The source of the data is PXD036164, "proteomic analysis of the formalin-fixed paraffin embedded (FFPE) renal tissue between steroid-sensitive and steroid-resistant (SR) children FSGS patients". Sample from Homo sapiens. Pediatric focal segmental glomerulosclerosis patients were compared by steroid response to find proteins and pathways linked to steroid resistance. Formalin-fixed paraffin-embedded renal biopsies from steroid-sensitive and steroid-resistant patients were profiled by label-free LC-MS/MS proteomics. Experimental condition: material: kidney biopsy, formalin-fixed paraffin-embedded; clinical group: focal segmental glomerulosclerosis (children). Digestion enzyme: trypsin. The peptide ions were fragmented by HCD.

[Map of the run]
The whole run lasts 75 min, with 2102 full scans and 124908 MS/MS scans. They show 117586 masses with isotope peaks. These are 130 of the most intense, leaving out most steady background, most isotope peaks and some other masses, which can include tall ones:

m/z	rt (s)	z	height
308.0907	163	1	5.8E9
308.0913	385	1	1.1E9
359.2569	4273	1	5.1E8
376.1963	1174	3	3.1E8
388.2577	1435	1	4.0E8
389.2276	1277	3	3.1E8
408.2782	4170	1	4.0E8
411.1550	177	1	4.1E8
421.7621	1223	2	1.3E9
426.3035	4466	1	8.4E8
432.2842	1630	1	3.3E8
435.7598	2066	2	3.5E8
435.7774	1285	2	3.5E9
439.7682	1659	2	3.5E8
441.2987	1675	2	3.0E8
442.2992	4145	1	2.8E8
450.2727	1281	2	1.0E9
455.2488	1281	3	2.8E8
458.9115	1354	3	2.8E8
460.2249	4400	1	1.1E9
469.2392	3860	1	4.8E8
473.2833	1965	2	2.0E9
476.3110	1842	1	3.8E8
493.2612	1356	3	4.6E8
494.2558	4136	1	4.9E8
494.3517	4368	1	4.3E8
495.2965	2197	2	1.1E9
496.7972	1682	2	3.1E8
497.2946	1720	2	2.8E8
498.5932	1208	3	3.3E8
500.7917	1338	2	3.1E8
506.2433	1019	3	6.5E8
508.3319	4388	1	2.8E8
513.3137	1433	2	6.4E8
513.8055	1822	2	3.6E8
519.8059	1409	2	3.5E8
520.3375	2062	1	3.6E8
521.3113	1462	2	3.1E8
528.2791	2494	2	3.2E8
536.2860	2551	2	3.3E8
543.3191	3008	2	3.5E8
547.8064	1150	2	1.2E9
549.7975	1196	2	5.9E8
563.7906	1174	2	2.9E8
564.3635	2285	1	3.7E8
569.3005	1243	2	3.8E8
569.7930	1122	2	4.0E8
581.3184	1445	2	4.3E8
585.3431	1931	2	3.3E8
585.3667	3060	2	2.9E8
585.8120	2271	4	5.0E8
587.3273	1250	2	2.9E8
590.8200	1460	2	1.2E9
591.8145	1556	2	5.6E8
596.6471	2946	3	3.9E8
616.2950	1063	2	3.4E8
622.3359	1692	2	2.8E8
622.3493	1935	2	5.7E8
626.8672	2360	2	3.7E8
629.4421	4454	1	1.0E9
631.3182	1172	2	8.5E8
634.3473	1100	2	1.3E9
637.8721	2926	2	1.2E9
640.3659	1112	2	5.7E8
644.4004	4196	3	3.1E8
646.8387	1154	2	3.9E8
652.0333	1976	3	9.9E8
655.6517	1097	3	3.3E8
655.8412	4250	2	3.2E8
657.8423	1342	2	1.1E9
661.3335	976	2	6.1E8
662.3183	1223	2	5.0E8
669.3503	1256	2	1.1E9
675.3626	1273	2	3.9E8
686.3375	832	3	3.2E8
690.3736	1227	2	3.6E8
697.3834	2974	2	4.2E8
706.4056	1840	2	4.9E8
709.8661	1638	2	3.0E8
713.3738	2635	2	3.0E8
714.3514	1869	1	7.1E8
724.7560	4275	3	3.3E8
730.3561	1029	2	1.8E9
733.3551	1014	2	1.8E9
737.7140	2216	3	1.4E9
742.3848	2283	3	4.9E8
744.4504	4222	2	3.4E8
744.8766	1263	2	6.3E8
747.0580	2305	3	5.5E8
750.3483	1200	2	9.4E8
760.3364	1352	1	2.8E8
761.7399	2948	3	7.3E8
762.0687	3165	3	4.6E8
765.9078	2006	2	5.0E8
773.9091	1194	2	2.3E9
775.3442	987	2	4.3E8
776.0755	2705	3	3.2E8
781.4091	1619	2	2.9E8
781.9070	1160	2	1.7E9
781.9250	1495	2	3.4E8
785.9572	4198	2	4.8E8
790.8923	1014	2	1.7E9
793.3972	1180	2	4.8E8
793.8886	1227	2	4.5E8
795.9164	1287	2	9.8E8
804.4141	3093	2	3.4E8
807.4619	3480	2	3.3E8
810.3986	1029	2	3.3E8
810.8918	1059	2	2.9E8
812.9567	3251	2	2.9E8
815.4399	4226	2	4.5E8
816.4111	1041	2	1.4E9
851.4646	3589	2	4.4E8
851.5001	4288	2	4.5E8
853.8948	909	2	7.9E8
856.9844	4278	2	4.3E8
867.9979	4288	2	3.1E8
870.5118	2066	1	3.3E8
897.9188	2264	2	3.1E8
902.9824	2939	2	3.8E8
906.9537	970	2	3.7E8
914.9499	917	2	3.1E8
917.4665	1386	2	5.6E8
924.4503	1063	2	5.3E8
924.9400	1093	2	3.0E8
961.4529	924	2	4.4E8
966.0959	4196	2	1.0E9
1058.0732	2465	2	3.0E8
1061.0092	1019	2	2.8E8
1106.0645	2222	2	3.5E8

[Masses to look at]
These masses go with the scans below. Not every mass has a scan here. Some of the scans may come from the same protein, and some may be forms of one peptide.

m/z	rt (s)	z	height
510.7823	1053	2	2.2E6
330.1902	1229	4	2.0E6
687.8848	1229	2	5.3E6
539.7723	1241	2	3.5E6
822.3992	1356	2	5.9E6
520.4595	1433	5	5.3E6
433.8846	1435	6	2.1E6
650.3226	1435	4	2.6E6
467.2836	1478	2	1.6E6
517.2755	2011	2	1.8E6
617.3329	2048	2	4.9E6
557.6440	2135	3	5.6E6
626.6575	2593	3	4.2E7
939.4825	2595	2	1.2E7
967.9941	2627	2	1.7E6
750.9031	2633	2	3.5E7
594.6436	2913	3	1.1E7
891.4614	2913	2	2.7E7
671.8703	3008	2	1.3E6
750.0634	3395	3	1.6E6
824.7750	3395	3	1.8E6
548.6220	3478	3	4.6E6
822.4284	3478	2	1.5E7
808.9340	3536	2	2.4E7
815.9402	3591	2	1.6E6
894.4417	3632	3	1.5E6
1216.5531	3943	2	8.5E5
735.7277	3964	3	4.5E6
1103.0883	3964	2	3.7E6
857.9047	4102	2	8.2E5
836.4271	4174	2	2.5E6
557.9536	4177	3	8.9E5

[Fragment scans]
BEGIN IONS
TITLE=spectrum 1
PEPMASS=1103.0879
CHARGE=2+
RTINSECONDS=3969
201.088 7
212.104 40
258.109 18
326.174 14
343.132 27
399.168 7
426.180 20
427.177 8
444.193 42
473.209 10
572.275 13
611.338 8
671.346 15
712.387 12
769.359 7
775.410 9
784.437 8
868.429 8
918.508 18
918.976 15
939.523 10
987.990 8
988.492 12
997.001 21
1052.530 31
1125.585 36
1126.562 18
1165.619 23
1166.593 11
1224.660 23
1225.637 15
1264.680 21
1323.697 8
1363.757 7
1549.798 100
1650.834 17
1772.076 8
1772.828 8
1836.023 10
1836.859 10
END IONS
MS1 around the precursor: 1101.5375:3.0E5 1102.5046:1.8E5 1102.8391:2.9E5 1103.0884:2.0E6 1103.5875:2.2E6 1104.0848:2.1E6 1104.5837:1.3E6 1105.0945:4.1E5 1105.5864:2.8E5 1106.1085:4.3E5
Peaks accounted for:
1549.798: y14
444.193: int. PNMT
1125.585: y10
1224.660: y11
997.001: y18^2
1650.834: y15
988.492: y18-17^2
712.387: y6
939.523: y8
775.410: y14^2
987.990: y18-18^2
1323.697: y12
611.338: y5
Putative peptide: LVPNMTPEVVGEQVTSYLTK (confidence 90%)
Source protein: Cytosolic non-specific dipeptidase (CNDP2, Q96KP4)

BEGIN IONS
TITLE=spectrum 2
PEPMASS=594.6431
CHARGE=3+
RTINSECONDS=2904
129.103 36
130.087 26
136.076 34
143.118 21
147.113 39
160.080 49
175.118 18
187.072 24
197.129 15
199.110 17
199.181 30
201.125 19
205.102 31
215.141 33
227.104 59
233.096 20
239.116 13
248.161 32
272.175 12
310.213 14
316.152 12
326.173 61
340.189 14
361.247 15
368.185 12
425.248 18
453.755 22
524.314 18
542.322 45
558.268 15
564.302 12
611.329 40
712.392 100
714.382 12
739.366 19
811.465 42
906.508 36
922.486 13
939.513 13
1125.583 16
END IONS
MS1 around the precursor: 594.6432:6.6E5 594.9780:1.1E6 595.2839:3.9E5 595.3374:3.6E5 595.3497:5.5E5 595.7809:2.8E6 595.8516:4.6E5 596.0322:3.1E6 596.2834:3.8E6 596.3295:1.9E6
Against scan 1, the neutral mass is about 423.25 Da lighter. Shared peaks include that scan's y6, y8 and y10.
Peaks accounted for:
712.392: y6
326.173: int. PEV
227.104: int. PE
811.465: y7
147.113: y1
129.103: y1-18
136.076: immonium Y
215.141: int. LT
248.161: y2
205.102: a2
130.087: y1-17
187.072: int. GE
233.096: b2
201.125: int. VT
524.314: y4
199.110: int. TP
1125.583: y10
558.268: b5
361.247: y3
197.129: int. LT-18
922.486: y8-17
939.513: y8
Putative peptide: MTPEVVGEQVTSYLTK (confidence 99%)
Source protein: Cytosolic non-specific dipeptidase (CNDP2, Q96KP4)

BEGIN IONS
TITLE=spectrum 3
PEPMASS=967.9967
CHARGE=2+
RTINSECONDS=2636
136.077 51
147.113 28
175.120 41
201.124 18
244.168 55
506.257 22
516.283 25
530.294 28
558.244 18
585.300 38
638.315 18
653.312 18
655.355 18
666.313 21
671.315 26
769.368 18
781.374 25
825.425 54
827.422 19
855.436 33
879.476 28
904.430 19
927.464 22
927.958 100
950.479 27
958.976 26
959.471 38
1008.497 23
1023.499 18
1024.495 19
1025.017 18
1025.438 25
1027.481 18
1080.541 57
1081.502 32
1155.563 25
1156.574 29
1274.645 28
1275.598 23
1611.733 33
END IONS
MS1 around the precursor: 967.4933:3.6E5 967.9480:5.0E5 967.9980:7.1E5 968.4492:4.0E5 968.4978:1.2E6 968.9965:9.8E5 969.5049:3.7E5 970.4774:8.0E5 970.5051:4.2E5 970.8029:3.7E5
Peaks accounted for:
1080.541: y12
136.077: immonium Y
959.471: parent-17^2
855.436: b7
147.113: y1
958.976: parent-18^2
781.374: y9
506.257: y6
1024.495: y11 isotope
1023.499: y11
201.124: y2-17
Putative peptide: [Carbamidomethyl]-YPSLSLHGIEGAFSGSGAK (confidence 25%); alternatively YPSLSLH[Carbamidomethyl]GIEGAFSGSGAK (confidence 15%)
Source protein: Cytosolic non-specific dipeptidase (CNDP2, Q96KP4), if the peptide is right

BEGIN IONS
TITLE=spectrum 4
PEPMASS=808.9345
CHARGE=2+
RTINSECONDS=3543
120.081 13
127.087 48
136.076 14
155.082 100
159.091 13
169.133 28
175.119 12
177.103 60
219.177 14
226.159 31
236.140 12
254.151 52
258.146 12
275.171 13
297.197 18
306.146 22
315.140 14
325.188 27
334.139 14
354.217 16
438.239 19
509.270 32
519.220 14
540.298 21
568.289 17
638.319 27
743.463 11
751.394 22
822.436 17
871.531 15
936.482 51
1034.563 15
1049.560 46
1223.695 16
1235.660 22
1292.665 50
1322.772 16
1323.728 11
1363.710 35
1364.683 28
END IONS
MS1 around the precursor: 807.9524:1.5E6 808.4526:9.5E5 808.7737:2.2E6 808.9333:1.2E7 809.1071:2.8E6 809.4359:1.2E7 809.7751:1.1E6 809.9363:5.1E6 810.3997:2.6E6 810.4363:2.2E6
Peaks accounted for:
155.082: b2
254.151: b3
936.482: y8
1292.665: y11
127.087: a2
1049.560: y9
1363.710: y12
509.270: y4
226.159: a3
638.319: y5
325.188: b4
751.394: y6
1235.660: y10
540.298: a6
438.239: y3
822.436: y7
568.289: b6
136.076: immonium Y
159.091: immonium W
275.171: y2
236.140: b3-18
258.146: y2-17
Putative peptide: GPVAGWINALEAYQK (confidence 99%)
Source protein: Cytosolic non-specific dipeptidase (CNDP2, Q96KP4)

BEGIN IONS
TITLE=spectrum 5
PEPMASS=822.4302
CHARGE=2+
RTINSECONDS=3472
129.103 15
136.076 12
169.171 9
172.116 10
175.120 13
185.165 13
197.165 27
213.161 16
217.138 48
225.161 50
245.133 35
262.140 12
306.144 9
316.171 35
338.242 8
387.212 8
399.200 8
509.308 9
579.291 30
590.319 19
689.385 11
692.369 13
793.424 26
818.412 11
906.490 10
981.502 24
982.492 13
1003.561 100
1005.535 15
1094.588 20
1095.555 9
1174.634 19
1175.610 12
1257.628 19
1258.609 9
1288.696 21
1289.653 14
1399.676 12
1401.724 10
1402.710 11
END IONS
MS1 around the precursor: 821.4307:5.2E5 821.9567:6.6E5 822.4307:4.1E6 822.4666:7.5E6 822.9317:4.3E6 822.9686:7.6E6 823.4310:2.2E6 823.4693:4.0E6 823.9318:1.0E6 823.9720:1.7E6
Peaks accounted for:
217.138: a2
316.171: b3
245.133: b2
981.502: y8
1094.588: y9
590.319: y5
1257.628: y10
136.076: immonium Y
262.140: y2
818.412: y7
689.385: y6
306.144: int. AAY
387.212: b4
Putative peptide: MLAAYLYEVSQLKD (confidence 99%)
Source protein: Cytosolic non-specific dipeptidase (CNDP2, Q96KP4)

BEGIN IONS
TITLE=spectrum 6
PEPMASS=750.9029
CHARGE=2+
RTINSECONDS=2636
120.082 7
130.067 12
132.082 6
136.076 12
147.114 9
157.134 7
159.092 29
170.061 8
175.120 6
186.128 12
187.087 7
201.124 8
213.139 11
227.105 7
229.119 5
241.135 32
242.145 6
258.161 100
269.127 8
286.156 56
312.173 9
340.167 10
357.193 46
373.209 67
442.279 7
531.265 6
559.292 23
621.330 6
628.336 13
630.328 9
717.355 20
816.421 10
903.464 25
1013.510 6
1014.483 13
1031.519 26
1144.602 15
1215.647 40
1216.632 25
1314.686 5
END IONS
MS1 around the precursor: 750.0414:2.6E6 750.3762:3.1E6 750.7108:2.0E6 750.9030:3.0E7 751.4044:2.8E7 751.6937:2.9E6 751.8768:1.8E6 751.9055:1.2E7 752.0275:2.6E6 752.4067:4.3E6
Peaks accounted for:
258.161: a2
373.209: y3
286.156: b2
357.193: b3
1215.647: y11
159.092: immonium W
1031.519: y9
903.464: y8
559.292: y4
717.355: y6
1144.602: y10
1014.483: y9-17
816.421: y7
147.114: y1
630.328: y5
227.105: int. PE
1013.510: y9-18
1314.686: y12
Putative peptide: WVAIQSVSAWPEK (confidence 99%)
Source protein: Cytosolic non-specific dipeptidase (CNDP2, Q96KP4)

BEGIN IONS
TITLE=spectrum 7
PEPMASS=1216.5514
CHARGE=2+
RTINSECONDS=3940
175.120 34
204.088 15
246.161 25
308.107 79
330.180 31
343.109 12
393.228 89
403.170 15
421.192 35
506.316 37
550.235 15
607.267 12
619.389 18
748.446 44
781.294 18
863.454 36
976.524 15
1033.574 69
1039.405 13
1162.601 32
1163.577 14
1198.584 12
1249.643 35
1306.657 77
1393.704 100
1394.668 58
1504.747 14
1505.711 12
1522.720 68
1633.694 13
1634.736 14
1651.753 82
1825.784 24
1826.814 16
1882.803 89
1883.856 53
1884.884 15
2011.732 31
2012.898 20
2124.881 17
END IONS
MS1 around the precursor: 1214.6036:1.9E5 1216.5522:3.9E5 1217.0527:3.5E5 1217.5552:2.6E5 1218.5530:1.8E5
Peaks accounted for: none made
Putative peptide: no peptide assigned

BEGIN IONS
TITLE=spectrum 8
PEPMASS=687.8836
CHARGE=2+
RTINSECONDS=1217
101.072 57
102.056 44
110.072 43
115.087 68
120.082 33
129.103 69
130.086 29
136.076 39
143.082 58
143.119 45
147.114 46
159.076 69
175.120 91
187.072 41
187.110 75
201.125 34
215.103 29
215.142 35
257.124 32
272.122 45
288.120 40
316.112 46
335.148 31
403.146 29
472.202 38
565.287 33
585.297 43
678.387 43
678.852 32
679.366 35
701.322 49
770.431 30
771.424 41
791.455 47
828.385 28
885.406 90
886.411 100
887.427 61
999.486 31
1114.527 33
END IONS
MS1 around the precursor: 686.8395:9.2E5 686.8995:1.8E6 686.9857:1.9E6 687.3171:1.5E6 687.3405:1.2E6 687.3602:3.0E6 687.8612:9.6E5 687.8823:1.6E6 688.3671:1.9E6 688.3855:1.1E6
Peaks accounted for:
187.110: a2
129.103: y1-18
101.072: immonium Q
791.455: y6
147.114: y1
272.122: b3
110.072: immonium H
679.366: parent-17^2
565.287: y4
257.124: int. GAQ
215.103: b2
130.086: y1-17
Putative peptide: DVGAQILLHSH[Carbamidomethyl]K (confidence 20%); alternatively DVGAQILLH[Carbamidomethyl]SHK (confidence 20%)
Source protein: Cytosolic non-specific dipeptidase (CNDP2, Q96KP4), if the peptide is right

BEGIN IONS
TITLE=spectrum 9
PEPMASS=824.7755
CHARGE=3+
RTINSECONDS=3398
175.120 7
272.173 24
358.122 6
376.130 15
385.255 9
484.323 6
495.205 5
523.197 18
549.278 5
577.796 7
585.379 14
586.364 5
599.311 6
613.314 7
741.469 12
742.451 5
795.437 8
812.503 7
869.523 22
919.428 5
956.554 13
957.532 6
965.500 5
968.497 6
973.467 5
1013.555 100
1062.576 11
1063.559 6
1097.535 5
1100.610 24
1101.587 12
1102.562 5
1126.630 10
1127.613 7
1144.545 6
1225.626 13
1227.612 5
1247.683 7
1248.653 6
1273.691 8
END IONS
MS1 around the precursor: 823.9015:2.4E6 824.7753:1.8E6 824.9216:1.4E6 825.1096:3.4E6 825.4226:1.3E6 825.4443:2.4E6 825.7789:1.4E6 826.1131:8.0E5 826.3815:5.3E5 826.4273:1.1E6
Peaks accounted for:
272.173: y2
1100.610: y11
869.523: y8
585.379: y5
956.554: y9
1225.626: b12
741.469: y6
385.255: y3
1247.683: y12
812.503: y7
175.120: y1
577.796: b11^2
613.314: b12^2
484.323: y4
549.278: b10^2
Putative peptide: YPSLSLHGIEGAFSGSGAK[Formyl]TVIPR (confidence 90%)
Source protein: Cytosolic non-specific dipeptidase (CNDP2, Q96KP4)

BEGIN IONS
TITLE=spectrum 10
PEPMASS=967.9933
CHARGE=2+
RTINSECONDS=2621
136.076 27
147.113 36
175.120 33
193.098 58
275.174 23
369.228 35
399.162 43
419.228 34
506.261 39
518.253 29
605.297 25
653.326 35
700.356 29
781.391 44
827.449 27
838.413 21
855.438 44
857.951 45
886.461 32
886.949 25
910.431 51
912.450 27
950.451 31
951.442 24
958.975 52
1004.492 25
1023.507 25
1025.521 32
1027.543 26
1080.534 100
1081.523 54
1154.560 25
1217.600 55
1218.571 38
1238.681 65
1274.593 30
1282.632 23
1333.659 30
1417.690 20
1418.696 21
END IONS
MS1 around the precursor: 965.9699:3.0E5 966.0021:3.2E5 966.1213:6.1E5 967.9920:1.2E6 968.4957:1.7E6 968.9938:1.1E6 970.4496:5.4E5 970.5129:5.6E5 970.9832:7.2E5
Peaks accounted for:
1080.534: y12
193.098: a1
1217.600: y13
958.975: parent-18^2
910.431: y10
857.951: y18^2
781.391: y9
855.438: b7
506.261: y6
147.113: y1
653.326: y7
419.228: y5
1025.521: b9
518.253: b4
700.356: b6-18
827.449: a7
136.076: immonium Y
912.450: b8
605.297: b5
1023.507: y11
275.174: y3
1282.632: b12
1418.696: y15 isotope
1417.690: y15
Putative peptide: [Carbamidomethyl]-YPSLSLHGIEGAFSGSGAK (confidence 70%)
Source protein: Cytosolic non-specific dipeptidase (CNDP2, Q96KP4), if the peptide is right

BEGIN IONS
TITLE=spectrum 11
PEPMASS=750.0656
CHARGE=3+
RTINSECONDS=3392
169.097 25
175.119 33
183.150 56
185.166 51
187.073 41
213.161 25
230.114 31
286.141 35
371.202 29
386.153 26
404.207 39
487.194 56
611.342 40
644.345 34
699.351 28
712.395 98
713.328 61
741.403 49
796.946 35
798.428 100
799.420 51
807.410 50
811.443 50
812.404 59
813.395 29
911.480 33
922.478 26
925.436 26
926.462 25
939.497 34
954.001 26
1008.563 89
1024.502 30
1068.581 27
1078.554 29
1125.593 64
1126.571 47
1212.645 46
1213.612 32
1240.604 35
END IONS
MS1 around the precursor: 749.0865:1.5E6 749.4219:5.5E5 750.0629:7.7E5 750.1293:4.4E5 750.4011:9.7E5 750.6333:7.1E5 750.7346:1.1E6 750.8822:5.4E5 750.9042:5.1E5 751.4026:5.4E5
Peaks accounted for: none made
Putative peptide: not identified

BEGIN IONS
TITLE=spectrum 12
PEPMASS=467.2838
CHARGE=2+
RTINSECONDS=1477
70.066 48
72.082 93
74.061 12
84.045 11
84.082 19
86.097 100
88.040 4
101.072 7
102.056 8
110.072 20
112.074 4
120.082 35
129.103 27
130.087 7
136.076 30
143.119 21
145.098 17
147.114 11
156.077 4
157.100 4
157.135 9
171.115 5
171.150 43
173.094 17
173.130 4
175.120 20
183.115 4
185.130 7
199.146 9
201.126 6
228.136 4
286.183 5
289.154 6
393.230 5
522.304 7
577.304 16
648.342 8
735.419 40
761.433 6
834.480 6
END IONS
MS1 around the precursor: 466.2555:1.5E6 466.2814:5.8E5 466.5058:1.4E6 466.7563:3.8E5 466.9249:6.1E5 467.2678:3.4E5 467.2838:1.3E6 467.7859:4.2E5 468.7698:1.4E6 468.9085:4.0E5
Peaks accounted for:
86.097: immonium L/I
72.082: immonium V
171.150: a2
735.419: y6
120.082: immonium F
175.120: y1
199.146: b2
522.304: y4
834.480: y7
201.126: int. SI
173.130: int. SI-28
183.115: int. SI-18
Putative peptide: VVGK[Formyl]FSIR (confidence 55%)
Source protein: Cytosolic non-specific dipeptidase (CNDP2, Q96KP4), if the peptide is right

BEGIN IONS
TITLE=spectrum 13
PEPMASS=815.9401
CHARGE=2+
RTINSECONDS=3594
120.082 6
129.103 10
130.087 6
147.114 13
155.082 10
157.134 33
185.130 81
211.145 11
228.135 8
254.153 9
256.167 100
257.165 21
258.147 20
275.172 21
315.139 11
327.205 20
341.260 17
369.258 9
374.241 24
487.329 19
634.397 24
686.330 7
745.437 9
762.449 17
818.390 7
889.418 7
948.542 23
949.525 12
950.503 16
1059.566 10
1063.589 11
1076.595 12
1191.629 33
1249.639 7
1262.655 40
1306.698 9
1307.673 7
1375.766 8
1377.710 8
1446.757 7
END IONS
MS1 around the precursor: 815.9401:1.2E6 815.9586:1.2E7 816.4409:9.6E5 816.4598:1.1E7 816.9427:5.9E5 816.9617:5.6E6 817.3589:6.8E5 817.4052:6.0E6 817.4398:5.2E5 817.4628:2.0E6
Relative to scan 4, this peptide measures about 14.01 Da heavier. Shared peaks include scan 4's b2, b3 and y2. Moved by the same mass: that scan's y8 to 950.503, y9 to 1063.589, y11 to 1306.698, y12 to 1377.710.
Peaks accounted for:
257.165: y2-18
275.172: y2
258.147: y2-17
950.503: y8
147.114: y1
1063.589: y9
155.082: b2
129.103: y1-18
1306.698: y11
254.153: b3
1377.710: y12
1249.639: y10
130.087: y1-17
Putative peptide: GPVAGWINALE[Methyl]AYQK (confidence 80%)
Source protein: Cytosolic non-specific dipeptidase (CNDP2, Q96KP4), if the peptide is right

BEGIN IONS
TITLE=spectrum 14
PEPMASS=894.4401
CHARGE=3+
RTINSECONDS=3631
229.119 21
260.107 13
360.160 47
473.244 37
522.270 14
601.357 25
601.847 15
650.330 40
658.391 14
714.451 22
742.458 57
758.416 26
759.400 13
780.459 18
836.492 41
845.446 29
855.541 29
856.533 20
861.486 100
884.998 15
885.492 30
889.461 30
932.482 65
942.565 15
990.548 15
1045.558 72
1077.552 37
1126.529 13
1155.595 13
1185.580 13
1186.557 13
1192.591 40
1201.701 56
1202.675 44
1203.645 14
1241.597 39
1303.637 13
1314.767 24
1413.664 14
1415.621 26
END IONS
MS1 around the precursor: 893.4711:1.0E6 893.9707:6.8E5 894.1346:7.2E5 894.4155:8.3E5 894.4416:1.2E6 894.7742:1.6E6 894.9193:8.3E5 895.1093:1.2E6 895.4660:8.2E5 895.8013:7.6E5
Peaks accounted for:
861.486: y7
1192.591: y10
650.330: b6
889.461: b9
522.270: b5
1303.637: b13
Putative peptide: GHLDVQPAALEDGWDSEPFTLVER (confidence 90%)
Source protein: Cytosolic non-specific dipeptidase (CNDP2, Q96KP4)

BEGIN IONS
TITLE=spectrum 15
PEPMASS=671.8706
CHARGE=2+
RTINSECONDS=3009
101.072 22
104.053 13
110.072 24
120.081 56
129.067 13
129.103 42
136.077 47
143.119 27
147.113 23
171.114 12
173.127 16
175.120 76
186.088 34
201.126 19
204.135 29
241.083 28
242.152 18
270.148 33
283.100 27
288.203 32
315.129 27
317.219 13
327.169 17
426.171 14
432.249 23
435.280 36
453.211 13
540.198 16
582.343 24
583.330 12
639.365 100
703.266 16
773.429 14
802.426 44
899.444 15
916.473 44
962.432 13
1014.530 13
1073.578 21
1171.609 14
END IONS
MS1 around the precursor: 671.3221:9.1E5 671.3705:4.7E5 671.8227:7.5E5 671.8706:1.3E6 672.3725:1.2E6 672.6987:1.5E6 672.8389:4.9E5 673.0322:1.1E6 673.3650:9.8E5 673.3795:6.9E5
Peaks accounted for:
129.103: y1-18
270.148: b2
204.135: y2
147.113: y1
432.249: y4
101.072: immonium Q
1073.578: y11
242.152: a2
327.169: b3
773.429: y7
129.067: a1
453.211: b5-18
317.219: y3
Putative peptide: [Formyl]-QLGGSVELVDIGK (confidence 90%)
Source protein: Cytosolic non-specific dipeptidase (CNDP2, Q96KP4)

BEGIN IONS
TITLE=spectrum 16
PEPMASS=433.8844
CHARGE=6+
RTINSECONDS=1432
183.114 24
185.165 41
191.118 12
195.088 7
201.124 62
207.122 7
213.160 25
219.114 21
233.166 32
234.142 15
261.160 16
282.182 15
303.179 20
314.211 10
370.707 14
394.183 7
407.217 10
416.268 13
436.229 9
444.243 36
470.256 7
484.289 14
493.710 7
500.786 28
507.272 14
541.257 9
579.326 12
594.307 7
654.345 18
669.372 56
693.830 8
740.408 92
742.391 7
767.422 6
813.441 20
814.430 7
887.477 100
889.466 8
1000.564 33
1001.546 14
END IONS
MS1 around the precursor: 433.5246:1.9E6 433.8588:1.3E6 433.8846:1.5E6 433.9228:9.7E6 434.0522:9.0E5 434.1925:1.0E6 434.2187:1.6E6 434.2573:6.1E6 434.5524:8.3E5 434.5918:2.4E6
Peaks accounted for:
303.179: y3
813.441: y7
416.268: y4
579.326: y5
407.217: y7^2
693.830: y12^2
394.183: b3
Putative peptide: VYMGHGGKPWVSDFSHPHYLAGR (confidence 90%)
Source protein: Cytosolic non-specific dipeptidase (CNDP2, Q96KP4)

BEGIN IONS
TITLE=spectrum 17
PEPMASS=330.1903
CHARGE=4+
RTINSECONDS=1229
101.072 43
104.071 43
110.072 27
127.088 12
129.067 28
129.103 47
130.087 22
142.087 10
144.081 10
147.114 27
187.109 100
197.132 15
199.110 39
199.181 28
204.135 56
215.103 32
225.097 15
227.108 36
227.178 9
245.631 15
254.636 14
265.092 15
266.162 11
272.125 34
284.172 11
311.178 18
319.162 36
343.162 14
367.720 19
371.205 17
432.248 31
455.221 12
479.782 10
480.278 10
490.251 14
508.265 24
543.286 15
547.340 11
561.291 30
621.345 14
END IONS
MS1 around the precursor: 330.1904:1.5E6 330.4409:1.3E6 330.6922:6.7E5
Peaks accounted for:
187.109: a2
129.103: y1-18
101.072: immonium Q
272.125: b3
215.103: b2
199.181: int. IL-28
129.067: int. GA
110.072: immonium H
147.114: y1
508.265: y4
130.087: y1-17
367.720: y6^2
311.178: y5^2
371.205: y3
225.097: int. HS
245.631: y4-18^2
490.251: y4-18
254.636: y4^2
621.345: y5
343.162: b4
284.172: y2
266.162: y2-18
479.782: y8-17^2
227.178: int. IL
Putative peptide: DVGAQILLHSHK (confidence 99%)
Source protein: Cytosolic non-specific dipeptidase (CNDP2, Q96KP4)

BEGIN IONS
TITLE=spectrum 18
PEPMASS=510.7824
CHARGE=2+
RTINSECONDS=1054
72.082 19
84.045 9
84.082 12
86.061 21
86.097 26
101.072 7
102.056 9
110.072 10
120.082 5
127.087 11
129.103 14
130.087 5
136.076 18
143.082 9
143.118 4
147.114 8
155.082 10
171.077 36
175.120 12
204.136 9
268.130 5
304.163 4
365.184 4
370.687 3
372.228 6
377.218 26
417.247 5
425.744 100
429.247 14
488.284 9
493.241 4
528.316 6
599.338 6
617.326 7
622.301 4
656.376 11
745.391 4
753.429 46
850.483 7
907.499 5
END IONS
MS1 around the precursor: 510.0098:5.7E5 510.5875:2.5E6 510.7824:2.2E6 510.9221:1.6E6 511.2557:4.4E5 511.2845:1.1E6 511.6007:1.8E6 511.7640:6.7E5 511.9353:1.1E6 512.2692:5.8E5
Peaks accounted for:
129.103: y1-18
429.247: y4-64
84.082: immonium K-17
656.376: b6
102.056: a1
84.045: immonium E-18
147.114: y1
101.072: immonium Q
528.316: b5
130.087: y1-17
493.241: y4
365.184: y3
Putative peptide: EAAKKQAM[Oxidation]K (confidence 90%)
Source protein: Nuclear speckle splicing regulatory protein 1 (NSRP1, Q9H0G5)

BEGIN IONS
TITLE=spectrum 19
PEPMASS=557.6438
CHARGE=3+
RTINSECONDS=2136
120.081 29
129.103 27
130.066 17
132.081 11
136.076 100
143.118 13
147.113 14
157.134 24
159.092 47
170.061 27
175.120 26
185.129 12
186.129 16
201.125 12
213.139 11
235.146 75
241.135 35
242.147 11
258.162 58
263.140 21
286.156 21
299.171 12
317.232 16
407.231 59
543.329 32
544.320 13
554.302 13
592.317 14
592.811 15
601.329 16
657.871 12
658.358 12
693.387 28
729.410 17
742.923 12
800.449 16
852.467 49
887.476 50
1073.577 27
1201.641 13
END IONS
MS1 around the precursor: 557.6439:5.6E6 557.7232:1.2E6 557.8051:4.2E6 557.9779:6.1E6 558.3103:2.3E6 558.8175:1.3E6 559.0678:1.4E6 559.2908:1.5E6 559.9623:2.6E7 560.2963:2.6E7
Compared with scan 6, this peptide measures about 170.12 Da heavier. Recurring here: that scan's b2. Moved by the same mass: that scan's y1 to 317.232 (y2 here), y3 to 543.329 (y4 here), y4 to 729.410 (y5 here), y5 to 800.449 (y6 here), y6 to 887.476 (y7 here).
Peaks accounted for:
258.162: a2
887.476: y7
159.092: immonium W
543.329: y4
693.387: y12^2
1073.577: y9
175.120: y1
157.134: int. AI-28
286.156: b2
729.410: y5
317.232: y2
800.449: y6
601.329: y10^2
592.811: y10-17^2
592.317: y10-18^2
1201.641: y10
742.923: y13^2
185.129: int. AI
657.871: y11^2
Putative peptide: WVAIQSVSAWPEK[Methyl]R (confidence 85%)
Source protein: Cytosolic non-specific dipeptidase (CNDP2, Q96KP4)

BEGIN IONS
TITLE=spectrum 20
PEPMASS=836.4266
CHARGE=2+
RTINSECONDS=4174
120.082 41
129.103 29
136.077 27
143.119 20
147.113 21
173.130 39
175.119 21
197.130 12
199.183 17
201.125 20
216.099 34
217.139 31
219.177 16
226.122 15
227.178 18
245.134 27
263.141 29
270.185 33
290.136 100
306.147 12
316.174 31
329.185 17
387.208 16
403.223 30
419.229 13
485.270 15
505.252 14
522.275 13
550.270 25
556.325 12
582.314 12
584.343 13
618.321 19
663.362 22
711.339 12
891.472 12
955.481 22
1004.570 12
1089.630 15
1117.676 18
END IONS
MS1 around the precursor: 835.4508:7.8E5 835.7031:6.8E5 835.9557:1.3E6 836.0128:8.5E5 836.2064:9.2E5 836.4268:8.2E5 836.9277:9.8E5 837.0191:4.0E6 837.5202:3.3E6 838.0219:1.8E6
Against scan 5, this peptide measures about 27.99 Da heavier. The peaks in common include that scan's b2, b3 and b4. Moved by the same mass: scan 5's y2 to 290.136, y5 to 618.321.
Peaks accounted for:
290.136: y2
217.139: a2
316.174: b3
403.223: y3
136.077: immonium Y
245.134: b2
550.270: b5
663.362: b6
955.481: b8
618.321: y5
329.185: int. SQL
387.208: b4
505.252: y8^2
306.147: int. AAY
Putative peptide: MLAAYLYEVSQLK[Formyl]D (confidence 90%)
Source protein: Cytosolic non-specific dipeptidase (CNDP2, Q96KP4)

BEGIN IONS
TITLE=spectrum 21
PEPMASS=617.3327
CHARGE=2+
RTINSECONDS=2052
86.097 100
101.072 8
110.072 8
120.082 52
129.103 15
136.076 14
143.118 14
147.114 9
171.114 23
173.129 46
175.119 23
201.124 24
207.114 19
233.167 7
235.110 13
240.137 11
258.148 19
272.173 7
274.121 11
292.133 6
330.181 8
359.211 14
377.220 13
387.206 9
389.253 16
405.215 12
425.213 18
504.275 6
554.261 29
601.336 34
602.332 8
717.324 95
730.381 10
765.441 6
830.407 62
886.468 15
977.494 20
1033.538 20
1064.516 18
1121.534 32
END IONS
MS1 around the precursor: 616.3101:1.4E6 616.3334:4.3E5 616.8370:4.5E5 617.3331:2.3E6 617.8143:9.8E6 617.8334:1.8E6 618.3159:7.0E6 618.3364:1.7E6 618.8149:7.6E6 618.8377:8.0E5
Peaks accounted for:
86.097: immonium L/I
120.082: immonium F
173.129: a2
601.336: y5
201.124: b2
175.119: y1
1033.538: y9
389.253: y3
886.468: y8
377.220: a4
405.215: b4
730.381: b7
387.206: b4-18
330.181: b3-18
Putative peptide: TVFGVEPDLTR (confidence 99%)
Source protein: Cytosolic non-specific dipeptidase (CNDP2, Q96KP4)

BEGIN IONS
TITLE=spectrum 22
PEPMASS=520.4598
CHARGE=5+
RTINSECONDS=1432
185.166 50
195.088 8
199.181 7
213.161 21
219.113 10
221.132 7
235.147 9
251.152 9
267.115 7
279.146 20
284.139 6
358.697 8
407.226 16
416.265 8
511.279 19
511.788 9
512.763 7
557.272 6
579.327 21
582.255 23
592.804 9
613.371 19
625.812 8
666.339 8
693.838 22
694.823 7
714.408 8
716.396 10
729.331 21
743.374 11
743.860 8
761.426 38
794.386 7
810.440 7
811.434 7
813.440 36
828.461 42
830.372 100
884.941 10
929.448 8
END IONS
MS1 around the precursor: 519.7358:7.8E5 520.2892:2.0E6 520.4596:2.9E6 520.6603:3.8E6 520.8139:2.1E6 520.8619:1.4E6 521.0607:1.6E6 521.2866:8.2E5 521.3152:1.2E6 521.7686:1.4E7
The same neutral mass as scan 16, in a different charge state and at about the same time. Recurring here: scan 16's y4, y5, y7, y7^2 and y12^2.
Peaks accounted for:
813.440: y7
693.838: y12^2
579.327: y5
407.226: y7^2
743.374: y13^2
884.941: y15^2
716.396: y6
235.147: a2
592.804: y10^2
416.265: y4
358.697: y6^2
557.272: b10^2
Putative peptide: VYMGHGGKPWVSDFSHPHYLAGR (confidence 90%)
Source protein: Cytosolic non-specific dipeptidase (CNDP2, Q96KP4)

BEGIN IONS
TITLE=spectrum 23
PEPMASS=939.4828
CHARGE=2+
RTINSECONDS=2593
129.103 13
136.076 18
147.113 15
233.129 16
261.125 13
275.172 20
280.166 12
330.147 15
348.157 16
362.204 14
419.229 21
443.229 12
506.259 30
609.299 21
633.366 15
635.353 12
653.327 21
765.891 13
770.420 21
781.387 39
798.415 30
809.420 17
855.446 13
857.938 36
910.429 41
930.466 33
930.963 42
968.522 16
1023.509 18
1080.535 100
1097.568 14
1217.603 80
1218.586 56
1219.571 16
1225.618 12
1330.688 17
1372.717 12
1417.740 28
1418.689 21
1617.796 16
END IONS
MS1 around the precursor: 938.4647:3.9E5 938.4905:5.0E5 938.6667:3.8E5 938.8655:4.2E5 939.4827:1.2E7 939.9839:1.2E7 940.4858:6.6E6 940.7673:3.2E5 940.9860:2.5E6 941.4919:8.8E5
Against scan 9, this peptide measures about 594.35 Da lighter. Recurring here: scan 9's b12. Shifted by that mass: that scan's y6 to 147.113 (y1 here), y8 to 275.172 (y3 here), y9 to 362.204 (y4 here), y11 to 506.259 (y6 here), y12 to 653.327 (y7 here).
Peaks accounted for:
1080.535: y12
1217.603: y13
930.963: parent-17^2
910.429: y10
781.387: y9
857.938: y18^2
930.466: parent-18^2
798.415: b7
506.259: y6
609.299: y13^2
770.420: a7
419.229: y5
653.327: y7
275.172: y3
136.076: immonium Y
1023.509: y11
809.420: y17^2
1330.688: y14
348.157: b3
968.522: b9
233.129: a2
147.113: y1
330.147: b3-18
362.204: y4
1097.568: b10
129.103: y1-18
855.446: b8
261.125: b2
765.891: y16^2
1225.618: b12
443.229: b4-18
635.353: int. PSLSLH
Putative peptide: YPSLSLHGIEGAFSGSGAK (confidence 99%)
Source protein: Cytosolic non-specific dipeptidase (CNDP2, Q96KP4)

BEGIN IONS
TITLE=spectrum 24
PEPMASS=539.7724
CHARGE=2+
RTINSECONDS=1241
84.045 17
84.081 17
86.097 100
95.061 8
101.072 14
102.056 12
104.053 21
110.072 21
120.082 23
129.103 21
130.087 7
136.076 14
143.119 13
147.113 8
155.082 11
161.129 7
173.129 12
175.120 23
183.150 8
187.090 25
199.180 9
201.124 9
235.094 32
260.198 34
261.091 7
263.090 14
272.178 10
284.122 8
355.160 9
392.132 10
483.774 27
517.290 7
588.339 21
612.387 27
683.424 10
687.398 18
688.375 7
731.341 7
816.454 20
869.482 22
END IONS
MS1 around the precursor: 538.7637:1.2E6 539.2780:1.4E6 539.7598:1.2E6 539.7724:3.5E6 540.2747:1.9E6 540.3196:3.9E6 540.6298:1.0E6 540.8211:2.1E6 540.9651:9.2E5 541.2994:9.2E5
Peaks accounted for: none made
Putative peptide: unassigned

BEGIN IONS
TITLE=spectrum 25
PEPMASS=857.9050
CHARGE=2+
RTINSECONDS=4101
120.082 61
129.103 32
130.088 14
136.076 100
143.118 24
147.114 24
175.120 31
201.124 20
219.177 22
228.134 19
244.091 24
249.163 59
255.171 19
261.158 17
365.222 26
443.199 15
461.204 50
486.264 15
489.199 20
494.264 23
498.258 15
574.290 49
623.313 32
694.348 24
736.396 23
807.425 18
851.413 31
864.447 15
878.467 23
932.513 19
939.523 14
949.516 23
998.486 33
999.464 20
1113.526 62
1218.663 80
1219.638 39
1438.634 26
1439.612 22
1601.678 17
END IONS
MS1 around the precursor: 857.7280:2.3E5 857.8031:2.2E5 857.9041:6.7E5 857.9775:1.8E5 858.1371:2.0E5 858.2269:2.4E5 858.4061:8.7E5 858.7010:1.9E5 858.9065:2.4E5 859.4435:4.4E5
Peaks accounted for:
136.076: immonium Y
1113.526: y9
120.082: immonium F
249.163: a2
461.204: a4
998.486: y8
623.313: y5
129.103: y1-18
851.413: y7
1438.634: y12
365.222: y3
147.114: y1
736.396: y6
494.264: y4
201.124: y2-17
489.199: b4
1601.678: y13
130.088: y1-17
Putative peptide: LYD[Dehydrated]DIDFDIEEFAK (confidence 45%); alternatively LYDD[Dehydrated]IDFDIEEFAK (confidence 45%)
Source protein: Cytosolic non-specific dipeptidase (CNDP2, Q96KP4)

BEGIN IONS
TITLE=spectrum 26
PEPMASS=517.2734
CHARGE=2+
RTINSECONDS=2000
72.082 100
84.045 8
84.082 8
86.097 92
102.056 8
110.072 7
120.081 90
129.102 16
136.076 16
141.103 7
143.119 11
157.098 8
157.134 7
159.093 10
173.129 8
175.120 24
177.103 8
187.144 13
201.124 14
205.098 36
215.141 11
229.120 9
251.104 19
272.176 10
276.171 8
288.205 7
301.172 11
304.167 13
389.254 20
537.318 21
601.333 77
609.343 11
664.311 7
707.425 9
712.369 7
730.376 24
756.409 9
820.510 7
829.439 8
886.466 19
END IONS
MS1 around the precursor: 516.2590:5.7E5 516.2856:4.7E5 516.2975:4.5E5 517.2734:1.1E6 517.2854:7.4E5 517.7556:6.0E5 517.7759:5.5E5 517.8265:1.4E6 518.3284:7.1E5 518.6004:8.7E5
Relative to scan 21, this peptide measures about 200.12 Da lighter. The peaks in common include that scan's y1, y3, y5 and y8. Moved by the same mass: that scan's b4 to 205.098 (b2 here).
Peaks accounted for:
72.082: immonium V
86.097: immonium L/I
120.081: immonium F
601.333: y5
205.098: b2
730.376: y6
175.120: y1
389.254: y3
886.466: y8
129.102: int. GV-28
201.124: int. VE-28
187.144: int. LT-28
304.167: b3
215.141: int. LT
301.172: y5^2
229.120: int. VE
177.103: a2
276.171: y2
829.439: y7
102.056: immonium E
157.098: int. GV
84.045: immonium E-18
712.369: y6-18
Putative peptide: FGVEPDLTR (confidence 99%)
Source protein: Cytosolic non-specific dipeptidase (CNDP2, Q96KP4)

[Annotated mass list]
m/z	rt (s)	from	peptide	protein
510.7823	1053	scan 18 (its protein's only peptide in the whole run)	EAAKKQAM[Oxidation]K	NSRP1 (rests on one peptide)
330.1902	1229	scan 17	DVGAQILLHSHK	CNDP2
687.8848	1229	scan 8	DVGAQILLHSH[Carbamidomethyl]K (only a guess)	CNDP2, if the peptide is right
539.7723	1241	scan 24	unlabelled	-
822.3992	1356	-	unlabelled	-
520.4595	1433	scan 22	VYMGHGGKPWVSDFSHPHYLAGR	CNDP2
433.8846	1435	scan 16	VYMGHGGKPWVSDFSHPHYLAGR	CNDP2
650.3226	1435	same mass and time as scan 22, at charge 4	VYMGHGGKPWVSDFSHPHYLAGR	CNDP2
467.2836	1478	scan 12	VVGK[Formyl]FSIR (uncertain)	CNDP2, if the peptide is right
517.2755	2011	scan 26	FGVEPDLTR	CNDP2
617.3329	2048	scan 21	TVFGVEPDLTR	CNDP2
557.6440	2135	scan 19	WVAIQSVSAWPEK[Methyl]R	CNDP2
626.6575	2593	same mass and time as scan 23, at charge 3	YPSLSLHGIEGAFSGSGAK	CNDP2
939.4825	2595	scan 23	YPSLSLHGIEGAFSGSGAK	CNDP2
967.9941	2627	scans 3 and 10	[Carbamidomethyl]-YPSLSLHGIEGAFSGSGAK (uncertain)	CNDP2, if the peptide is right
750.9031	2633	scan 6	WVAIQSVSAWPEK	CNDP2
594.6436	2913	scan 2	MTPEVVGEQVTSYLTK	CNDP2
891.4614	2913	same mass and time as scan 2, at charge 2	MTPEVVGEQVTSYLTK	CNDP2
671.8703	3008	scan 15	[Formyl]-QLGGSVELVDIGK	CNDP2
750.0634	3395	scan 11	unlabelled	-
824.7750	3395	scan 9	YPSLSLHGIEGAFSGSGAK[Formyl]TVIPR	CNDP2
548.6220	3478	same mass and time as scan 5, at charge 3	MLAAYLYEVSQLKD	CNDP2
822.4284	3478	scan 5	MLAAYLYEVSQLKD	CNDP2
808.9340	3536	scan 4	GPVAGWINALEAYQK	CNDP2
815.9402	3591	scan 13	GPVAGWINALE[Methyl]AYQK (uncertain)	CNDP2, if the peptide is right
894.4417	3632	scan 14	GHLDVQPAALEDGWDSEPFTLVER	CNDP2
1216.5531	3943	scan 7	unlabelled	-
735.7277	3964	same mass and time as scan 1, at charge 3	LVPNMTPEVVGEQVTSYLTK	CNDP2
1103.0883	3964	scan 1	LVPNMTPEVVGEQVTSYLTK	CNDP2
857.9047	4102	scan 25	LYD[Dehydrated]DIDFDIEEFAK (site uncertain)	CNDP2
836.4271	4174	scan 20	MLAAYLYEVSQLK[Formyl]D	CNDP2
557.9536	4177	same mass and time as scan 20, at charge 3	MLAAYLYEVSQLK[Formyl]D	CNDP2

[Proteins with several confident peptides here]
- Scans 1, 2, 4, 5, 6, 9, 14, 15, 16, 17, 19, 20, 21, 22, 23, 25 and 26: 15 peptides of Cytosolic non-specific dipeptidase (CNDP2, Q96KP4). These scans cover residues 25-38, 54-66, 98-121, 135-149, 276-301, 311-334, 344-363, 376-398, 403-413 and 462-475 of its 475 residues. Scans 3, 8, 10, 12 and 13 may belong here too.